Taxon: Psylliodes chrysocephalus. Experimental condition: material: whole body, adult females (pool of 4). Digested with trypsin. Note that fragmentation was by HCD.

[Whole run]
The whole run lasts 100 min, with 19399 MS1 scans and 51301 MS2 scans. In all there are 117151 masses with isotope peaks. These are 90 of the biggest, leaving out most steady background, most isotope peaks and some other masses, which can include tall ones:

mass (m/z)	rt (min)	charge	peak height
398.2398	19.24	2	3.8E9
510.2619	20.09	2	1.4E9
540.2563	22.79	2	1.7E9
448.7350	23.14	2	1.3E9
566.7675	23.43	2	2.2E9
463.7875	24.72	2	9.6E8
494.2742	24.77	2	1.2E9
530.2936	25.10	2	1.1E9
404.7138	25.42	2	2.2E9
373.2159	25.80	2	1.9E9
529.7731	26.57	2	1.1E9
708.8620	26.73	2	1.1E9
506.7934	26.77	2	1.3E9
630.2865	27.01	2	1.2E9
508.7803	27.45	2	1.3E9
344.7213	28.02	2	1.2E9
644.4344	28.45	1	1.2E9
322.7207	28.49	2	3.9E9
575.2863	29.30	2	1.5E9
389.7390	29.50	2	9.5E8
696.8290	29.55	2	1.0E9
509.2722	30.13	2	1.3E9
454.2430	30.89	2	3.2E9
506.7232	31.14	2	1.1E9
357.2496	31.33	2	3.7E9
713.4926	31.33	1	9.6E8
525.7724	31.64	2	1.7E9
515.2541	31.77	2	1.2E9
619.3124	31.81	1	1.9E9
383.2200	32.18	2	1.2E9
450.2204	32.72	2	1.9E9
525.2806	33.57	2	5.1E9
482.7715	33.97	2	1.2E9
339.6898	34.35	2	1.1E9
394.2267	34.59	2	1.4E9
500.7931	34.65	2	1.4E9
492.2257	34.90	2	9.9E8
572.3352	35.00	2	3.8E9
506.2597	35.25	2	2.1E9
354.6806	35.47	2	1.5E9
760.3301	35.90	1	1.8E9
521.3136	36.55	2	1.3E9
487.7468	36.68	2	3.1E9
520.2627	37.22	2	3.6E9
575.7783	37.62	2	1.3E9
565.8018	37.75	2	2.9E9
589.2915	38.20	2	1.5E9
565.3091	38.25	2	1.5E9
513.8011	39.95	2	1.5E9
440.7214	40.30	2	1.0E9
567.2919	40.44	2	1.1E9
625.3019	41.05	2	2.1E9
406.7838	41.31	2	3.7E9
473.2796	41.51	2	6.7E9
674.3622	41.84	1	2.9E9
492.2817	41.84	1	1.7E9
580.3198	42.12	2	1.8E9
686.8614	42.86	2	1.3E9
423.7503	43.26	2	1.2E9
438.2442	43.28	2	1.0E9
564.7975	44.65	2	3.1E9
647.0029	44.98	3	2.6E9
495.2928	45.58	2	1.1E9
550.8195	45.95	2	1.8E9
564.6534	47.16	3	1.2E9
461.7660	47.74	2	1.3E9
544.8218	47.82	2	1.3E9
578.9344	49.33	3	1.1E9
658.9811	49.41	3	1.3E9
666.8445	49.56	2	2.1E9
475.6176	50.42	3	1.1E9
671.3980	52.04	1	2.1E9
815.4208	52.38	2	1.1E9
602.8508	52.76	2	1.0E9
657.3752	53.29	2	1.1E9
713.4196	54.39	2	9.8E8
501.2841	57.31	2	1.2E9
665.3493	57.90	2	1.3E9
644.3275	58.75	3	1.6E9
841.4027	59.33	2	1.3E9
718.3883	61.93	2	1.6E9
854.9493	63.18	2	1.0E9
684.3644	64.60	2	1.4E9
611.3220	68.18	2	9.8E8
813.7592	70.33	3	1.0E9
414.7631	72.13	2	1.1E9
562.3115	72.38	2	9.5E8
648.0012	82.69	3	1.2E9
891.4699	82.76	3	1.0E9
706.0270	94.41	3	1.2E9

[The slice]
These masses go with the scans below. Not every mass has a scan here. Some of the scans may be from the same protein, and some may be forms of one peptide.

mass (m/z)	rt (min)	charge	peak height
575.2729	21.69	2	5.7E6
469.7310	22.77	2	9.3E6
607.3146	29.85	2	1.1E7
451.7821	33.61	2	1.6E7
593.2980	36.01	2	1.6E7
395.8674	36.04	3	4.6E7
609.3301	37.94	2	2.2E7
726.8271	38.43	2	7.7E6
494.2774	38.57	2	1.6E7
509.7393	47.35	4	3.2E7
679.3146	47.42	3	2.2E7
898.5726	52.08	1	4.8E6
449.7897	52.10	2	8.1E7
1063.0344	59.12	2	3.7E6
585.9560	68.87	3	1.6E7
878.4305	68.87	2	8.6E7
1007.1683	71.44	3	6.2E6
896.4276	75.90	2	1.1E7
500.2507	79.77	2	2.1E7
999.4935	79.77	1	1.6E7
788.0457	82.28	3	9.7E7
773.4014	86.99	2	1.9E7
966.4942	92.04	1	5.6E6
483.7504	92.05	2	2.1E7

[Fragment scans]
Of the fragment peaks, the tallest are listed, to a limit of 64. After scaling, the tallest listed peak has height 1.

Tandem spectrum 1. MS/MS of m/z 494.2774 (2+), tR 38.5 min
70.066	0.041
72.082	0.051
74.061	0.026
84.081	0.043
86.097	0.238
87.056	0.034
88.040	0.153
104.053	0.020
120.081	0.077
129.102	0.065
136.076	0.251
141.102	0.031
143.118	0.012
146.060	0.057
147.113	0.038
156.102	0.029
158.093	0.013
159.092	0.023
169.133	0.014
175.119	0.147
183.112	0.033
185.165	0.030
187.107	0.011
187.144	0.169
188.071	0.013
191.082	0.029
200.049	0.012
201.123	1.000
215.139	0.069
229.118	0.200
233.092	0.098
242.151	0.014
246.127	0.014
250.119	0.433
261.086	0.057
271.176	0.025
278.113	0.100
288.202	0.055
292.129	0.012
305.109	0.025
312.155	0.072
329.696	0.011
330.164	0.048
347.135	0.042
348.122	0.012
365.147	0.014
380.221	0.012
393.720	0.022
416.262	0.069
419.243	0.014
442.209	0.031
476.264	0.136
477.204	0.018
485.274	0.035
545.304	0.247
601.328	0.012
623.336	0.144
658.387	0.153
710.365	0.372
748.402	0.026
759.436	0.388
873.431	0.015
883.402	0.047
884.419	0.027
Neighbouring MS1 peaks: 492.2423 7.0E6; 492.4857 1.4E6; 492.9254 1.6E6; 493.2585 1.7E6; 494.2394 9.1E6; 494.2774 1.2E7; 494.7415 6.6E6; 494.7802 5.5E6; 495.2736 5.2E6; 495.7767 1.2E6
Interpreted peaks:
imm(T) 74.061
imm(L/I) 86.097
a1 88.040
y1-NH3 158.093
y1 175.119
IT-CO internal 187.144
a2 201.123
IT internal 215.139
b2 229.118
QI internal 242.151
y2-NH3 271.176
y2 288.202
b3-H2O 312.155
y5++ 329.696
b3 330.164
y6++ 380.221
y3 416.262
parent-H2O++ 485.274
y4 545.304
y5 658.387
y6 759.436
Match: DITLEQIR (confident, 99%)

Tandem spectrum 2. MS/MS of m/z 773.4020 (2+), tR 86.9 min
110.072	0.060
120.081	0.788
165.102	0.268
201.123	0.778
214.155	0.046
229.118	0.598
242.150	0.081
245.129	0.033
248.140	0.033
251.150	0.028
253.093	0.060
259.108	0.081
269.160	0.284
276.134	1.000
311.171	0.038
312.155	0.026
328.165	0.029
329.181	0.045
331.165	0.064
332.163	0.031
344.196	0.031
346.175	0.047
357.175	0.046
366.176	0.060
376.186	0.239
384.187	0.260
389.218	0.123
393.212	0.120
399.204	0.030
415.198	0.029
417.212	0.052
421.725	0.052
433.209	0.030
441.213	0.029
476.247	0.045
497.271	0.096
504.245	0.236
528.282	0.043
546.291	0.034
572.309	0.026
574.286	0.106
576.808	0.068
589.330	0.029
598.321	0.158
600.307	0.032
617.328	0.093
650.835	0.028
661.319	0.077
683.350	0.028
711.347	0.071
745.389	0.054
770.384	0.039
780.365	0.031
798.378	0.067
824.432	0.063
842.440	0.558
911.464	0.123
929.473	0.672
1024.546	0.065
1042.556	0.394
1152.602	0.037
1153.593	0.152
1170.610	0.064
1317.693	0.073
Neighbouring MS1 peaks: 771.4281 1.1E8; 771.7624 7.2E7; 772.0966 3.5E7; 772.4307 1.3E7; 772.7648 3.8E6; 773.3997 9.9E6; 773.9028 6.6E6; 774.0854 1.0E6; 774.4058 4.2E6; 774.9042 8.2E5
Interpreted peaks:
imm(H) 110.072
imm(F) 120.081
a2 201.123
QL-CO internal 214.155
b2 229.118
QL internal 242.150
PF internal 245.129
FQ-CO internal 248.140
y2-H2O 251.150
DH internal 253.093
y2 269.160
FQ internal 276.134
QLS-H2O internal 311.171
PFT-H2O internal 328.165
QLS internal 329.181
SPF internal 332.163
PFT internal 346.175
y3-H2O 366.176
b3 376.186
y3 384.187
IFQ internal 389.218
y7++ 421.725
SPFT internal 433.209
a4 476.247
y4 497.271
b4 504.245
PFTID internal 574.286
y10-H2O++ 576.808
a5 589.330
y5 598.321
b5-NH3 600.307
b5 617.328
y11-NH3++ 650.835
PFTIDH internal 711.347
y6 745.389
y7-H2O 824.432
y7 842.440
y8-H2O 911.464
y8 929.473
y9-H2O 1024.546
y9 1042.556
y10-H2O 1152.602
y10-NH3 1153.593
y10 1170.610
y11 1317.693
Match: DIFQLSPFTIDHL (confident, 99%)

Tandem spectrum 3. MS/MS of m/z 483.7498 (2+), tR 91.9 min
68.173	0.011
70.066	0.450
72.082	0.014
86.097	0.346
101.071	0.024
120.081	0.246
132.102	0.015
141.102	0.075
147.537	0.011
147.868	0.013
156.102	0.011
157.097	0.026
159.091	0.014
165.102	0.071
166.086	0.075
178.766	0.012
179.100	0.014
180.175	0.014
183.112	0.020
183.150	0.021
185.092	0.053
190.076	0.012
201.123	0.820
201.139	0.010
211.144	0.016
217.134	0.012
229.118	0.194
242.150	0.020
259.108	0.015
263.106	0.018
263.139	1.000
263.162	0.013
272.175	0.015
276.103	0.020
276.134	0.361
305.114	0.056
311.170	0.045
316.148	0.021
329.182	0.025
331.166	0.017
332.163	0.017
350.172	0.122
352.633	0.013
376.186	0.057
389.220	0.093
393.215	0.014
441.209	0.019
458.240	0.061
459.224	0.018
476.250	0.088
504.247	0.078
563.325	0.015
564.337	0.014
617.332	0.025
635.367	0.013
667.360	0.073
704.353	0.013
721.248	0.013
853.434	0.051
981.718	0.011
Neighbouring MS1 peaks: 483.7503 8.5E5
Against scan 2, this peptide measures about 579.30 Da lighter. The peaks in common include that scan's b2, b3, b4 and b5. Shifted by that mass: that scan's y6 to 166.086 (y1 here), y7 to 263.139 (y2 here), y8 to 350.172 (y3 here).
Interpreted peaks:
imm(P) 70.066
imm(L/I) 86.097
imm(Q) 101.071
imm(F) 120.081
SP-CO internal 157.097
y1 166.086
SP internal 185.092
a2 201.123
b2 229.118
QL internal 242.150
y2 263.139
FQ internal 276.134
QLS-H2O internal 311.170
QLS internal 329.182
y3-H2O 332.163
y3 350.172
b3 376.186
IFQ internal 389.220
a4 476.250
b4 504.247
b5 617.332
b6 704.353
Match: DIFQLSPF (confident, 98%)

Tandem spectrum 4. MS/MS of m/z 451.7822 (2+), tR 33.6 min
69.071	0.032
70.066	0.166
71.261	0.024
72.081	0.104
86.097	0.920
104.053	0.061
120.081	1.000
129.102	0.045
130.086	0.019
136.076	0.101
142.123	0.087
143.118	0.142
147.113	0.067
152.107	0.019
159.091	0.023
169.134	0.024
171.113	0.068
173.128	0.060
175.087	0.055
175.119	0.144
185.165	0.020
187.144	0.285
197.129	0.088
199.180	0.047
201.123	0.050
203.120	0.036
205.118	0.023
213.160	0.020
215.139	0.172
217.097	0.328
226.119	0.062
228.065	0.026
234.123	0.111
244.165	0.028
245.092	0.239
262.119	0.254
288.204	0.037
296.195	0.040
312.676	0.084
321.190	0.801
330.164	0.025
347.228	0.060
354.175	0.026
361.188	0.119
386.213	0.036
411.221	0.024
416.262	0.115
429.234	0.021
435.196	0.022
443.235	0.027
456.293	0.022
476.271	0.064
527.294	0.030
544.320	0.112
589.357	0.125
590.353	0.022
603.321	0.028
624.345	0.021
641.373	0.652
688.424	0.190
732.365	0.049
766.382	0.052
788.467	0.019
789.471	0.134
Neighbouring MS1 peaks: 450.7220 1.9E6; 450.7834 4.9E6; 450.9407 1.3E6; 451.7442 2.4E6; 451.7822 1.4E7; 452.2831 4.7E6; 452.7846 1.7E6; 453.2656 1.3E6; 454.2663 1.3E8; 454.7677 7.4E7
Interpreted peaks:
imm(V) 72.081
imm(L/I) 86.097
y1-H2O 129.102
y1-NH3 130.086
y1 147.113
a2 187.144
b2-H2O 197.129
b2 215.139
b3-H2O 296.195
LES internal 330.164
y3 347.228
VLES internal 429.234
y4 476.271
y5 589.357
y6 688.424
y7 789.471
Match: ITVLESIK (confident, 99%)

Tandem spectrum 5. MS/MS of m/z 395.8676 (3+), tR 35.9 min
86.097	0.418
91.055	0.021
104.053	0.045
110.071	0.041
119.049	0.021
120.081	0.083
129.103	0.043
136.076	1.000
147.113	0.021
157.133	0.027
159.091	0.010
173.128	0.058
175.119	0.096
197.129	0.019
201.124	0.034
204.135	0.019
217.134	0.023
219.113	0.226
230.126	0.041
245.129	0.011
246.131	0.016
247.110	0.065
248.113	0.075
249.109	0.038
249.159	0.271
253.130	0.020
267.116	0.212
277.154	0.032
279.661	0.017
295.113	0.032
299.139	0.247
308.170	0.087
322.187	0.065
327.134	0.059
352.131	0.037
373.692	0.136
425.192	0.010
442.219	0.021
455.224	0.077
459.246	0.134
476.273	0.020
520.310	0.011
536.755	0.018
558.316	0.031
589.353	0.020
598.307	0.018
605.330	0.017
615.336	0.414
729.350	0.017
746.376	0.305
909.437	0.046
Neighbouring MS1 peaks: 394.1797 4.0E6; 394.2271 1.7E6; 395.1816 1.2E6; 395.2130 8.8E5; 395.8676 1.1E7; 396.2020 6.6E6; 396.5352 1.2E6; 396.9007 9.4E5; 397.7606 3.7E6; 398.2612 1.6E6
Interpreted peaks:
imm(L/I) 86.097
imm(M) 104.053
imm(H) 110.071
imm(F) 120.081
imm(Y) 136.076
y1 175.119
y3++ 230.126
a2 249.159
YM-CO internal 267.116
b2 277.154
y4++ 279.661
YM internal 295.113
YY-CO internal 299.139
y5++ 308.170
y2 322.187
YY internal 327.134
YMG internal 352.131
y6++ 373.692
y3-NH3 442.219
y7++ 455.224
y3 459.246
y8++ 536.755
y4 558.316
y5-NH3 598.307
y5 615.336
y6-NH3 729.350
y6 746.376
y7 909.437
Match: LYYMGVHFR (confident, 99%)

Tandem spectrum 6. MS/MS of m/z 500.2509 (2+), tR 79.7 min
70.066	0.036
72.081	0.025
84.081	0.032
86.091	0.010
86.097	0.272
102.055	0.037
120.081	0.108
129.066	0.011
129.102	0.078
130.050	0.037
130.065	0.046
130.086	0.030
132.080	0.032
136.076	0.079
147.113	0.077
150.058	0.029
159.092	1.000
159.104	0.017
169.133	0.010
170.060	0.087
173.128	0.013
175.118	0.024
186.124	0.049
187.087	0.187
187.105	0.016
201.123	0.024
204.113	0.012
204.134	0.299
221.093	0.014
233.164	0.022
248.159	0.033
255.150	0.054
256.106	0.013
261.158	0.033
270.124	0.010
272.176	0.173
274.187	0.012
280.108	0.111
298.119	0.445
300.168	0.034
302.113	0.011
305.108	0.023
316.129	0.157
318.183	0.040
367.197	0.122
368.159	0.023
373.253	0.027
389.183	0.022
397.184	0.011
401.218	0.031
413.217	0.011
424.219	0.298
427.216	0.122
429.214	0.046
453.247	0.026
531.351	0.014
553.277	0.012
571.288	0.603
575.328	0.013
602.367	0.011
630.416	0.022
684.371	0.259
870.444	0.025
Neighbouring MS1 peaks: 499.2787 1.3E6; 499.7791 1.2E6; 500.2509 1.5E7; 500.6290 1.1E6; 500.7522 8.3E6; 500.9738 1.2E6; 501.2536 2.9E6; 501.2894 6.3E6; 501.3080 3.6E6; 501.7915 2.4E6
Interpreted peaks:
imm(K-NH3) 84.081
imm(L/I) 86.097
a1 102.055
imm(F) 120.081
y1-H2O 129.102
b1 130.050
y1-NH3 130.086
imm(Y) 136.076
y1 147.113
imm(W) 159.092
y2-H2O 186.124
y2-NH3 187.105
y2 204.134
GY internal 221.093
IF-CO internal 233.164
IF internal 261.158
WI-CO internal 272.176
b2-H2O 298.119
WI internal 300.168
b2 316.129
IFG internal 318.183
y3 367.197
FGY internal 368.159
a3 401.218
y4 424.219
y7-NH3++ 427.216
b3 429.214
y5 571.288
y6 684.371
y7 870.444
Match: (ac)-SWIFGYGK (confident, 99%)

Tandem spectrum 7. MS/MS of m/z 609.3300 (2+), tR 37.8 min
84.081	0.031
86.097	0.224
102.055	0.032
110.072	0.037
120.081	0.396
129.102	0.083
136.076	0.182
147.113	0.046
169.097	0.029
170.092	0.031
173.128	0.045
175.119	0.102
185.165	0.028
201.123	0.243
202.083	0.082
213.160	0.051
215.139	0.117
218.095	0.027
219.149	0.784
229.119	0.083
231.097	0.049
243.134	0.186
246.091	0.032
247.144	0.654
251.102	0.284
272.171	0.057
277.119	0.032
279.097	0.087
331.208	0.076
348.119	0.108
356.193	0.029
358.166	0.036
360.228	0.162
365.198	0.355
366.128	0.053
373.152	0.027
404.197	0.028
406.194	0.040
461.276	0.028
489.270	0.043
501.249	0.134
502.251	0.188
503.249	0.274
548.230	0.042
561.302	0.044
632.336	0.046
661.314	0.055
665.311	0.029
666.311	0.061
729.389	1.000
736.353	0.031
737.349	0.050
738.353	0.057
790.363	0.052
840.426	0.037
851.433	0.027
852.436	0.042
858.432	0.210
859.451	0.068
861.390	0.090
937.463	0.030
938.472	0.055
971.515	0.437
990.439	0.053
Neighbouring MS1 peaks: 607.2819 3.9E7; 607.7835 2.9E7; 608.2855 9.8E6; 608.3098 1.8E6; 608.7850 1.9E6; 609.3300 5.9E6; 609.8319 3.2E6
Interpreted peaks:
imm(L/I) 86.097
imm(E) 102.055
imm(F) 120.081
PA internal 169.097
y1 175.119
VL-CO internal 185.165
VL internal 213.160
LE-CO internal 215.139
a2 219.149
TE internal 231.097
LE internal 243.134
b2 247.144
y3 331.208
y7-H2O++ 356.193
b3 360.228
y7++ 365.198
a4 461.276
b4 489.270
y5 561.302
y6 632.336
y7 729.389
y8-H2O 840.426
y8 858.432
y9 971.515
Match: FVLEPATEGVR (confident, 99%)
Probably mixed in: DLEAELDEER, 2+, precursor 609.78. Ions: b2 229.119, y4 548.230, y5 661.314, y6 790.363, y7 861.390, y8 990.439

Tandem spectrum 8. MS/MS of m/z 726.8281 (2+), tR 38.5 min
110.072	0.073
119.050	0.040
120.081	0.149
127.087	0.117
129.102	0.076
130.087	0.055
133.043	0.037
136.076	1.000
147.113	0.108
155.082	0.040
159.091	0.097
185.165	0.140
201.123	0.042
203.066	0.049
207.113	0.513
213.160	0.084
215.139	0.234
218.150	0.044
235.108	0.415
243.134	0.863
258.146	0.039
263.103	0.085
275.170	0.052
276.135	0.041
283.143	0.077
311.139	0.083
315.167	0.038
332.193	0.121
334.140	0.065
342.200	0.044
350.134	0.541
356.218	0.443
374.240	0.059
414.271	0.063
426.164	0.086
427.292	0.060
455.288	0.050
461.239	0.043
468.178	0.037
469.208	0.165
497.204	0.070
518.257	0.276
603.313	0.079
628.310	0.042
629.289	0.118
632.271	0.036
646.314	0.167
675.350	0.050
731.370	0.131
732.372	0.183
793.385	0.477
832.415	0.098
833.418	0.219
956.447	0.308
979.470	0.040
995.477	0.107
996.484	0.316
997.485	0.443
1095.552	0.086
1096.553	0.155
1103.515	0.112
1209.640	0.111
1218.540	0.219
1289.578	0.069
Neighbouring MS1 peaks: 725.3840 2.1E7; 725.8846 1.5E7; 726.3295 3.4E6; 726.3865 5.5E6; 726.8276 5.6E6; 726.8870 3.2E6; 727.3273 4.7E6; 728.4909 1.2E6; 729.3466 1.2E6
Interpreted peaks:
imm(F) 120.081
y1-H2O 129.102
y1-NH3 130.087
imm(Y) 136.076
y1 147.113
y2-NH3 201.123
a2 207.113
y2 218.150
b2 235.108
DF internal 263.103
FQ internal 276.135
FY-CO internal 283.143
FY internal 311.139
y3-NH3 315.167
y3 332.193
ADF internal 334.140
b3 350.134
DFY internal 426.164
y4 461.239
a4 469.208
b4 497.204
y5 518.257
y6-H2O 628.310
y6-NH3 629.289
y6 646.314
y7 793.385
y8 956.447
y9 1103.515
y10 1218.540
y11 1289.578
Match: YADFYFQGENAK (confident, 99%)

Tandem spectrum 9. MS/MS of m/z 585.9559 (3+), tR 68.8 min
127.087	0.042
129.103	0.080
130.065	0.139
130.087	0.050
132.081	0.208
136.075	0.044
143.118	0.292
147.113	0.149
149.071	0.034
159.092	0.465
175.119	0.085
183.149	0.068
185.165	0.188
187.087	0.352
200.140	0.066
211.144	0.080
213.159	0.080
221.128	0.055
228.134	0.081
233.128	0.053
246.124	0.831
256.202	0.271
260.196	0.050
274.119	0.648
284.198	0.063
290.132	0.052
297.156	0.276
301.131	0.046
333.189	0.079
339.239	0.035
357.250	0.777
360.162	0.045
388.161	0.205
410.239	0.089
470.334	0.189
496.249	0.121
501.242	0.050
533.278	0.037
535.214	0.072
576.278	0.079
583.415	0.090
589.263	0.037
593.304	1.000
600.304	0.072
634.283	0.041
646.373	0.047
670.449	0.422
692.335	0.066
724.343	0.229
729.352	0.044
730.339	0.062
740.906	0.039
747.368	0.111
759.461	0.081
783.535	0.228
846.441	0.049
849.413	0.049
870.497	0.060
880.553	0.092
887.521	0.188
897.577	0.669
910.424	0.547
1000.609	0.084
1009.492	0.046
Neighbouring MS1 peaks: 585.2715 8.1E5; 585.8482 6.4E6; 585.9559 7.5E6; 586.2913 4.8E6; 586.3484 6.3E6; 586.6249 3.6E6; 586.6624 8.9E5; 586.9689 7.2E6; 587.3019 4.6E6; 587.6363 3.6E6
Interpreted peaks:
imm(Y) 136.075
imm(W) 159.092
y1 175.119
a2 185.165
b2 213.159
y5++ 297.156
y3 333.189
y4 496.249
y5-NH3 576.278
y5 593.304
b6 600.304
y6 724.343
b7-H2O 729.352
b7-NH3 730.339
b7 747.368
b8 846.441
y7 910.424
y8 1009.492
Match: LVDGTNFVWMPYGTR (confident, 99%)
Probably mixed in: SWNLSILPLK, 2+, precursor 585.85. Ions: y1 147.113, y2 260.196, b2 274.119, y3 357.250, b3 388.161, y4 470.334, b4 501.242, y5 583.415, y6 670.449, y7 783.535, y8 897.577

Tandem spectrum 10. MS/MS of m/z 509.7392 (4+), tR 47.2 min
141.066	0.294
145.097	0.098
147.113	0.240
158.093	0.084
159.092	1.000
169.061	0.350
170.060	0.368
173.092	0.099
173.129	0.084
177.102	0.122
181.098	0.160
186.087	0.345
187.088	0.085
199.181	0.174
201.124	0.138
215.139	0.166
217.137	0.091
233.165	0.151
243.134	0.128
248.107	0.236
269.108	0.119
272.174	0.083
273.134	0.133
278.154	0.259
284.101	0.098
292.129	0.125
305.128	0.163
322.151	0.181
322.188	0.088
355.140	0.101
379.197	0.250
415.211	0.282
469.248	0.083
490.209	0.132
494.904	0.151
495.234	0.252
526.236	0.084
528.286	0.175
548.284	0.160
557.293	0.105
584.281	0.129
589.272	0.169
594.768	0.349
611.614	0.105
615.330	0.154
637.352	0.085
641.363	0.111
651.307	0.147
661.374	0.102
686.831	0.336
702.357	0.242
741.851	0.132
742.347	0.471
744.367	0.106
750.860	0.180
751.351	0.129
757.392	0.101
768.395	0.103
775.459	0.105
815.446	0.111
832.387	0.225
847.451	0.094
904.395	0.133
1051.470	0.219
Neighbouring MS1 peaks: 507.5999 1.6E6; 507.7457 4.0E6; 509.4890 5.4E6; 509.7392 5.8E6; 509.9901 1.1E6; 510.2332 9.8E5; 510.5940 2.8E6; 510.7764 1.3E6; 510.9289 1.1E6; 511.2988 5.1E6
Interpreted peaks:
y1 147.113
a2 158.093
imm(W) 159.092
b2-NH3 169.061
SI-CO internal 173.129
b2 186.087
SI internal 201.124
HM internal 269.108
y2 278.154
ALH internal 322.188
b3-NH3 355.140
y3 415.211
y8++ 526.236
y9++ 594.768
y5 615.330
y10++ 651.307
y11++ 686.831
y12-H2O++ 742.347
y6 744.367
y12++ 751.351
y7 904.395
y8 1051.470
Match: ANWYEALHFC(cam)ESIHMK (probable, 90%)

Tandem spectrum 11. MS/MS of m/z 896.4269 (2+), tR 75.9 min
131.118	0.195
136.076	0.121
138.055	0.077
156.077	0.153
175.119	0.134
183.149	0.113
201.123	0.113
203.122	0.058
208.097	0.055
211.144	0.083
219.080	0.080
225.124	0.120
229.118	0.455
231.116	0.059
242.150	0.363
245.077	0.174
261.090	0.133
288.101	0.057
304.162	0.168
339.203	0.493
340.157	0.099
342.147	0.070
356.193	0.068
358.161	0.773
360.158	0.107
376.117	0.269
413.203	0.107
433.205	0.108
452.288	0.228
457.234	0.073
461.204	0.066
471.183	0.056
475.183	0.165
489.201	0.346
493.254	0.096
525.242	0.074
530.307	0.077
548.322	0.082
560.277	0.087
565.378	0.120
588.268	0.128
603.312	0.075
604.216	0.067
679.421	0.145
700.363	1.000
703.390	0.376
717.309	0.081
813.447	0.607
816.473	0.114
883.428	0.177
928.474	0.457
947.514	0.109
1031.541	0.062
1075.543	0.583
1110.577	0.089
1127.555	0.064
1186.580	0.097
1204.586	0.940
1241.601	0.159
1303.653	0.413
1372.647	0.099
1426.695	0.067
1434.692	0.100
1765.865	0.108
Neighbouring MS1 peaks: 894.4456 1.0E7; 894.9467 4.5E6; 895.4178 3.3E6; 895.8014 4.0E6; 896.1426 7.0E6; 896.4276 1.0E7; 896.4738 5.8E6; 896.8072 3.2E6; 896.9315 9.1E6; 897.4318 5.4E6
Interpreted peaks:
y1 175.119
LP-CO internal 183.149
a2 201.123
MV-CO internal 203.122
LP internal 211.144
b2 229.118
MV internal 231.116
DE internal 245.077
EM internal 261.090
y2 304.162
EMV-H2O internal 342.147
b3 358.161
EMV internal 360.158
DEM internal 376.117
y3 433.205
a4 461.204
DEMV internal 475.183
b4 489.201
a5 560.277
b5 588.268
y5 603.312
y6 700.363
b6 717.309
y7 813.447
y8 928.474
y9 1075.543
y10-H2O 1186.580
y10 1204.586
y11 1303.653
y12 1434.692
Match: LDEMVEFDLPGLEER (confident, 99%)

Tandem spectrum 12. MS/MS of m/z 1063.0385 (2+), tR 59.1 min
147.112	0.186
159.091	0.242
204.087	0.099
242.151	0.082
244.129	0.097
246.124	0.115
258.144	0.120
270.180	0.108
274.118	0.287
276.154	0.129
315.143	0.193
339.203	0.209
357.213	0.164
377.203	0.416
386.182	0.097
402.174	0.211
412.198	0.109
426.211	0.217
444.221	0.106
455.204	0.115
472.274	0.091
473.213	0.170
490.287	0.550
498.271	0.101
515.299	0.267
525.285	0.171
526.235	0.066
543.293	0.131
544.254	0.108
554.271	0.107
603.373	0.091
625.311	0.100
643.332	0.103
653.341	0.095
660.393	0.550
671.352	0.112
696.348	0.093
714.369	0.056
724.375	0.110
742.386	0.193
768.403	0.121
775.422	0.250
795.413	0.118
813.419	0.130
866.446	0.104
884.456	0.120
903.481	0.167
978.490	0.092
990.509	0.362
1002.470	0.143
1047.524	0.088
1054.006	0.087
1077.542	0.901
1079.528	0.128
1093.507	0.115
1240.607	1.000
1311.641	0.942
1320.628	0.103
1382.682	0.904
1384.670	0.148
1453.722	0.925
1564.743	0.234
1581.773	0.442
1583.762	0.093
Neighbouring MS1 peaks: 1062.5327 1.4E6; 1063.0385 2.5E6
Interpreted peaks:
y1 147.112
imm(W) 159.091
GVS internal 244.129
SW-CO internal 246.124
y2-H2O 258.144
b3 270.180
SW internal 274.118
y2 276.154
WQ internal 315.143
b4-H2O 339.203
b4 357.213
y3 377.203
WQA internal 386.182
SWQ internal 402.174
y4-H2O 472.274
SWQA internal 473.213
y4 490.287
a5 515.299
b5-H2O 525.285
b5 543.293
y5 603.373
b6-H2O 653.341
y6 660.393
b6 671.352
b7-H2O 724.375
b7 742.386
y7 775.422
b8-H2O 795.413
b8 813.419
b9-H2O 866.446
b9 884.456
y8 903.481
y9 990.509
b10 1047.524
y10 1077.542
y11 1240.607
y12 1311.641
y13 1382.682
y14 1453.722
y15-NH3 1564.743
y15 1581.773
Match: LGVSWQAAAYSSQDGILTEK picked at isotope +1 (confident, 99%)

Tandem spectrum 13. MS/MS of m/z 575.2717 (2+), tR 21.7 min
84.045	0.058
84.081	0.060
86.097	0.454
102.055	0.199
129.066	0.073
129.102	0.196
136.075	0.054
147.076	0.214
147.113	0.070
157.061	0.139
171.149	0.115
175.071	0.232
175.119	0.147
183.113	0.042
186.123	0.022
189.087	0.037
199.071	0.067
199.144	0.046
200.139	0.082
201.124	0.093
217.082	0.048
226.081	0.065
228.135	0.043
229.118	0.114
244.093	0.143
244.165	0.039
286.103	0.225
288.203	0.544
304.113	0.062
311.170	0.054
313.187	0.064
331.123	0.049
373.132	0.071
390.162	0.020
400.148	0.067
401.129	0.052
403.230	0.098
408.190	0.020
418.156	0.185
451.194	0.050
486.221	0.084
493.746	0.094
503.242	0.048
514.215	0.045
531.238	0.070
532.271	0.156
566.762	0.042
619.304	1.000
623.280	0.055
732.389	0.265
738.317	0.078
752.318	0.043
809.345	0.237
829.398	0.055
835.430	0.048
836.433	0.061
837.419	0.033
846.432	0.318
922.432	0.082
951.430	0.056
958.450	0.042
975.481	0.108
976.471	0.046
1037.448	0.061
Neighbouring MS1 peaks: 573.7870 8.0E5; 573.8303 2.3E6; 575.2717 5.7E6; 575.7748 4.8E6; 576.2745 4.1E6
Interpreted peaks:
imm(E-H2O) 84.045
imm(L/I) 86.097
imm(E) 102.055
a2 147.076
b2-H2O 157.061
b2 175.071
y1 175.119
IS-H2O internal 183.113
SE-CO internal 189.087
SE-H2O internal 199.071
NI-CO internal 200.139
IS internal 201.124
SE internal 217.082
EN-H2O internal 226.081
NI internal 228.135
EN internal 244.093
b3-H2O 286.103
y2 288.203
b3 304.113
SEN internal 331.123
a4 390.162
b4-H2O 400.148
b4-NH3 401.129
y3 403.230
b4 418.156
a5 503.242
b5-NH3 514.215
b5 531.238
y4 532.271
parent-NH3++ 566.762
y5 619.304
y6 732.389
y7-NH3 829.398
y7 846.432
y8-NH3 958.450
y8 975.481
Match: SSENISEDLR (confident, 99%)
Probably mixed in: LDIGETAC(cam)GSK, 2+, precursor 575.77. Ions: y1 147.113, b2 229.118, y4 451.194, y6 623.280, y7 752.318, y8 809.345, y9 922.432

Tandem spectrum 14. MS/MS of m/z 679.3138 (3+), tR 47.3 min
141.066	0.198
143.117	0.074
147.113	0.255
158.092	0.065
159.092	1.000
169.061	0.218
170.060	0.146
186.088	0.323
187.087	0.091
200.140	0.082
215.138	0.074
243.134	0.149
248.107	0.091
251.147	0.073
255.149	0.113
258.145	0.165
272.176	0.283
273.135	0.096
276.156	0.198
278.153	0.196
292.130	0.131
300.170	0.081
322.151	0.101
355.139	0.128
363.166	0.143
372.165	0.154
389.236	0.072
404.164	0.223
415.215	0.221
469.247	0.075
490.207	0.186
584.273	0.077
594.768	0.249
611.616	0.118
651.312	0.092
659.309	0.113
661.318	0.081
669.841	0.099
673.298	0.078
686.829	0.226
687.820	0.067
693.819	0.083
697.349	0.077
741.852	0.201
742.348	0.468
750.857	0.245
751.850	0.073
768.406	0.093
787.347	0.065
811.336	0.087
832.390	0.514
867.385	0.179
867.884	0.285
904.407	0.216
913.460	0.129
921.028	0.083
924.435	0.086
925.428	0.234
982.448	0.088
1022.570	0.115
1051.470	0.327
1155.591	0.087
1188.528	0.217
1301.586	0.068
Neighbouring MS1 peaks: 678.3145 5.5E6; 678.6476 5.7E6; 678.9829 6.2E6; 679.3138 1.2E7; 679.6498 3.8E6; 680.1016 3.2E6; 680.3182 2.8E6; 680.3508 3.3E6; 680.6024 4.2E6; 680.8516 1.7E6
Same neutral mass as scan 10, at another charge and at about the same time. The peaks in common include that scan's y1, y2, y3, y7, y8, y9++, y10++ and y11++.
Interpreted peaks:
y1 147.113
a2 158.092
imm(W) 159.092
b2-NH3 169.061
b2 186.088
y2 278.153
b3-NH3 355.139
b3 372.165
y3 415.215
y9++ 594.768
y10++ 651.312
y11++ 686.829
y12-H2O++ 742.348
y7 904.407
y8 1051.470
y9 1188.528
Match: ANWYEALHFC(cam)ESIHMK (probable, 90%)

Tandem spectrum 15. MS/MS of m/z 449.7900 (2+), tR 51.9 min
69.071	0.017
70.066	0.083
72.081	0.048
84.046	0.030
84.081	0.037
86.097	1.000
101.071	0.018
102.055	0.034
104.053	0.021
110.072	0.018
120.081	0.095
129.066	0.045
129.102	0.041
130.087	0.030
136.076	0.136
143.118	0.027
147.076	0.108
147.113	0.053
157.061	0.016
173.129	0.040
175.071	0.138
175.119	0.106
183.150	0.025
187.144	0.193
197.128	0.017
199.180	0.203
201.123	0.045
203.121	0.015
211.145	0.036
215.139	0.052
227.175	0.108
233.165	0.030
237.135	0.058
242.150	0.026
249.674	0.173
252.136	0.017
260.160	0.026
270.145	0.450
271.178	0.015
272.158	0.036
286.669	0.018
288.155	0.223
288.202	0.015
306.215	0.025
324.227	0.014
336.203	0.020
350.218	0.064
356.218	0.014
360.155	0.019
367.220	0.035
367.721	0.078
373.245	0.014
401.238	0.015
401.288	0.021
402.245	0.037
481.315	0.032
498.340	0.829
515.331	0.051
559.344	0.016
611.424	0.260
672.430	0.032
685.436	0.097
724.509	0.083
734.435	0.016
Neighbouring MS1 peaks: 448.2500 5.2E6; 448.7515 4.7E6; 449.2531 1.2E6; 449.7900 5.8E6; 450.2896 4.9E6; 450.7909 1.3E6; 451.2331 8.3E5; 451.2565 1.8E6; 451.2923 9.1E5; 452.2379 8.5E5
Interpreted peaks:
imm(P) 70.066
imm(L/I) 86.097
a2 147.076
b2-H2O 157.061
SI-CO internal 173.129
b2 175.071
y1 175.119
LP-CO internal 183.150
IL-CO internal 199.180
SI internal 201.123
LP internal 211.145
IL internal 227.175
y4++ 249.674
a3 260.160
b3-H2O 270.145
y2-NH3 271.178
b3 288.155
y2 288.202
y5++ 306.215
ILP internal 324.227
a4 373.245
b4 401.238
y3 401.288
y4-NH3 481.315
y4 498.340
y5 611.424
y6 724.509
Match: SSILPLLR (confident, 99%)

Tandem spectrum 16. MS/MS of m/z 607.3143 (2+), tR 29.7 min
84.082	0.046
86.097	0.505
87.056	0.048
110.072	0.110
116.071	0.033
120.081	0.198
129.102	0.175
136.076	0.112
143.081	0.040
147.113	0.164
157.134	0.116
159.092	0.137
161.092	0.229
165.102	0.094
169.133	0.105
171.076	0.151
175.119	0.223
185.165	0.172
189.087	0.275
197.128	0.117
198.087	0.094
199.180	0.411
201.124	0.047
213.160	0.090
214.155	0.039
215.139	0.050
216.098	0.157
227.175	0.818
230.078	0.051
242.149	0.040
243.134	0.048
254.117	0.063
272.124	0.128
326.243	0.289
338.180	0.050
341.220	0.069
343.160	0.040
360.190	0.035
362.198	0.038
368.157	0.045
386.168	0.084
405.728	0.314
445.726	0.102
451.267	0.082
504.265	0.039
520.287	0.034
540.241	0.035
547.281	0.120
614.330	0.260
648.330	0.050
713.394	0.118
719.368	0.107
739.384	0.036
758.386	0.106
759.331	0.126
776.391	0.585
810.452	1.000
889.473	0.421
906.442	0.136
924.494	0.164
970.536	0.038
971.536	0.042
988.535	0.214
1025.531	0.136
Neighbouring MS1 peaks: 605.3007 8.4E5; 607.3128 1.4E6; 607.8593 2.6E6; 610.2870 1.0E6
Interpreted peaks:
imm(L/I) 86.097
imm(N) 87.056
imm(Y) 136.076
a2 161.092
b2-H2O 171.076
y1 175.119
b2 189.087
b3-H2O 272.124
y2 338.180
PVY internal 360.190
b4-H2O 386.168
y6++ 405.728
y3 451.267
y8-H2O++ 504.265
y4 614.330
y5 713.394
y6 810.452
y7 924.494
y8 1025.531
Match: TSTNPVYLYR (confident, 99%)
Probably mixed in: ILVIGATGQAGSK, 2+, precursor 607.86. Ions: y1 147.113, b2 227.175, b3 326.243, y6 547.281, y7 648.330, y8 719.368, y9 776.391, y10 889.473, y11 988.535

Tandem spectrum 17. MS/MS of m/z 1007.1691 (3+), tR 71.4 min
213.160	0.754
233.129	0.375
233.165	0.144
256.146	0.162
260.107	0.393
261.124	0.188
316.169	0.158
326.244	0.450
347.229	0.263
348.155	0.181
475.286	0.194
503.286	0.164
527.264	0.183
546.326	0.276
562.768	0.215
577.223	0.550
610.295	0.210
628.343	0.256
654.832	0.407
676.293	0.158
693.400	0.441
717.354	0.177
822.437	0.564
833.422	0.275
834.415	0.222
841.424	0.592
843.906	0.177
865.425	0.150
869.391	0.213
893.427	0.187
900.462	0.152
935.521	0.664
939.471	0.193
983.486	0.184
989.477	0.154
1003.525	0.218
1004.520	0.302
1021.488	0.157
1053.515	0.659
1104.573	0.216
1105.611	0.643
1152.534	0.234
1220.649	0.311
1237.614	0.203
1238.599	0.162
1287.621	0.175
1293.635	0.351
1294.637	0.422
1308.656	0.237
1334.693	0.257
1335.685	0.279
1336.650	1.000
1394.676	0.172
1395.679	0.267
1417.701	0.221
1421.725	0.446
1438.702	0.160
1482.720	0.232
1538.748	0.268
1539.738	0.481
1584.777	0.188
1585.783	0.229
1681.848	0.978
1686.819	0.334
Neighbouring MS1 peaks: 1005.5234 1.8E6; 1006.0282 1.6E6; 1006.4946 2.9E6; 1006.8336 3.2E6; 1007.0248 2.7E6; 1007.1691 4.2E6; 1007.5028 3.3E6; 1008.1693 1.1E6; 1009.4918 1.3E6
Interpreted peaks:
PY-CO internal 233.129
MQ internal 260.107
PY internal 261.124
b3 316.169
y3 347.229
PYS internal 348.155
y4 475.286
b10++ 527.264
y5 546.326
PYSND internal 577.223
PYSNDV internal 676.293
y6 693.400
b13++ 717.354
y7 822.437
y15++ 841.424
y8 935.521
b9 939.471
b10 1053.515
y10 1105.611
y11 1220.649
y23++ 1287.621
a12 1308.656
y12 1334.693
y12 iso1 1335.685
b12 1336.650
y13 1421.725
y14 1584.777
y14 iso1 1585.783
y15 1681.848
Match: AIMQSGTLHNPWPYSNDVALEFAQSIK picked at isotope +2 (confident, 99%)

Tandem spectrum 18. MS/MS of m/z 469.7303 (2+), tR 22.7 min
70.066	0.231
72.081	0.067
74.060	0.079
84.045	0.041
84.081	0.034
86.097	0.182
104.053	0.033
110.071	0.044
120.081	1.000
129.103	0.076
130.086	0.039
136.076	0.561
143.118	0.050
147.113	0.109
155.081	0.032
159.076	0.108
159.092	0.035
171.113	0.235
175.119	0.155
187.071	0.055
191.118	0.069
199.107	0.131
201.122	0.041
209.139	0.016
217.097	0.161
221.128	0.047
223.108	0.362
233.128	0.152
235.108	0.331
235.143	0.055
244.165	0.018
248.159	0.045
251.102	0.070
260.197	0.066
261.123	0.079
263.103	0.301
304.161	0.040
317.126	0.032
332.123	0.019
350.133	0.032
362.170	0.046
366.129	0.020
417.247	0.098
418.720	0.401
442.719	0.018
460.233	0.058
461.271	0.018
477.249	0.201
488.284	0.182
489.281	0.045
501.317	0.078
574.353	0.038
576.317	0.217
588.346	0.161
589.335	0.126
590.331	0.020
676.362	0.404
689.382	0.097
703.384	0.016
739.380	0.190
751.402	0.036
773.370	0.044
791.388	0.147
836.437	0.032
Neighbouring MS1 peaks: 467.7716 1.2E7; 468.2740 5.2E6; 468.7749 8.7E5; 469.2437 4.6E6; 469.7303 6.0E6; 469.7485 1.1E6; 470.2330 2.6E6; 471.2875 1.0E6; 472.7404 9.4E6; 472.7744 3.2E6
Interpreted peaks:
imm(T) 74.060
imm(E-H2O) 84.045
imm(L/I) 86.097
imm(F) 120.081
y1 175.119
a2 235.108
b2 263.103
y2 304.161
b3-H2O 332.123
b3 350.133
y3 417.247
y4 488.284
y5 589.335
y6 676.362
y7-H2O 773.370
y7 791.388
Match: FDSTALER (probable, 90%)

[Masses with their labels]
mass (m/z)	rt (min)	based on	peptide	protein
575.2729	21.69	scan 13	SSENISEDLR	AAA+ ATPase domain-containing protein (A0A9P0CT69)
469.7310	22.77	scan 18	FDSTALER	AAA+ ATPase domain-containing protein (A0A9P0CT69)
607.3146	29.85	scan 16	TSTNPVYLYR	Carboxylesterase type B domain-containing protein (A0A9P0D7M9)
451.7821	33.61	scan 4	ITVLESIK	AAA+ ATPase domain-containing protein (A0A9P0CT69)
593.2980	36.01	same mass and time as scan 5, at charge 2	LYYMGVHFR	C-type lectin domain-containing protein (A0A9P0CPQ3)
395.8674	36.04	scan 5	LYYMGVHFR	C-type lectin domain-containing protein (A0A9P0CPQ3)
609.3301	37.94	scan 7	FVLEPATEGVR	AAA+ ATPase domain-containing protein (A0A9P0CT69)
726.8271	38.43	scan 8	YADFYFQGENAK	Carboxylesterase type B domain-containing protein (A0A9P0D7M9)
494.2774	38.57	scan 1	DITLEQIR	AAA+ ATPase domain-containing protein (A0A9P0CT69)
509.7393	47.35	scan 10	ANWYEALHFC(cam)ESIHMK	C-type lectin domain-containing protein (A0A9P0CPQ3)
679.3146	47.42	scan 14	ANWYEALHFC(cam)ESIHMK	C-type lectin domain-containing protein (A0A9P0CPQ3)
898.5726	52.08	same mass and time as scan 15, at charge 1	SSILPLLR	C-type lectin domain-containing protein (A0A9P0CPQ3)
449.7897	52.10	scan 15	SSILPLLR	C-type lectin domain-containing protein (A0A9P0CPQ3)
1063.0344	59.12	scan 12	LGVSWQAAAYSSQDGILTEK picked at isotope +1	AAA+ ATPase domain-containing protein (A0A9P0CT69)
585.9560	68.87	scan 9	LVDGTNFVWMPYGTR	C-type lectin domain-containing protein (A0A9P0CPQ3)
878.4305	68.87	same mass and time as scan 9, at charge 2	LVDGTNFVWMPYGTR	C-type lectin domain-containing protein (A0A9P0CPQ3)
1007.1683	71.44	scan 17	AIMQSGTLHNPWPYSNDVALEFAQSIK picked at isotope +2	Carboxylesterase type B domain-containing protein (A0A9P0D7M9)
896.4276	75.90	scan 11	LDEMVEFDLPGLEER	AAA+ ATPase domain-containing protein (A0A9P0CT69)
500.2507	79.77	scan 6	(ac)-SWIFGYGK	AAA+ ATPase domain-containing protein (A0A9P0CT69)
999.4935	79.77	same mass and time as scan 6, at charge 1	(ac)-SWIFGYGK	AAA+ ATPase domain-containing protein (A0A9P0CT69)
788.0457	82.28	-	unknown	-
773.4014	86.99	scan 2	DIFQLSPFTIDHL	Carboxylesterase type B domain-containing protein (A0A9P0D7M9)
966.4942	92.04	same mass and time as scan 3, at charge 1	DIFQLSPF	Carboxylesterase type B domain-containing protein (A0A9P0D7M9)
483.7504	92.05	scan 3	DIFQLSPF	Carboxylesterase type B domain-containing protein (A0A9P0D7M9)

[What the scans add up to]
- Scans 1, 4, 6, 7, 11, 12, 13 and 18: 8 peptides of AAA+ ATPase domain-containing protein (PSYICH_LOCUS5136, A0A9P0CT69). These scans cover residues 2-9, 56-63, 211-218, 226-233, 427-436, 473-487, 498-508 and 539-558 of its 663 residues.
- Scans 2, 3, 8, 16 and 17: 5 peptides of Carboxylesterase type B domain-containing protein (PSYICH_LOCUS13980, A0A9P0D7M9). These scans cover residues 239-265, 390-401, 426-435 and 545-557 of its 557 residues.
- Scans 5, 9, 10, 14 and 15: 4 peptides of C-type lectin domain-containing protein (PSYICH_LOCUS3182, A0A9P0CPQ3). These scans cover residues 47-54, 59-83 and 117-131 of its 187 residues.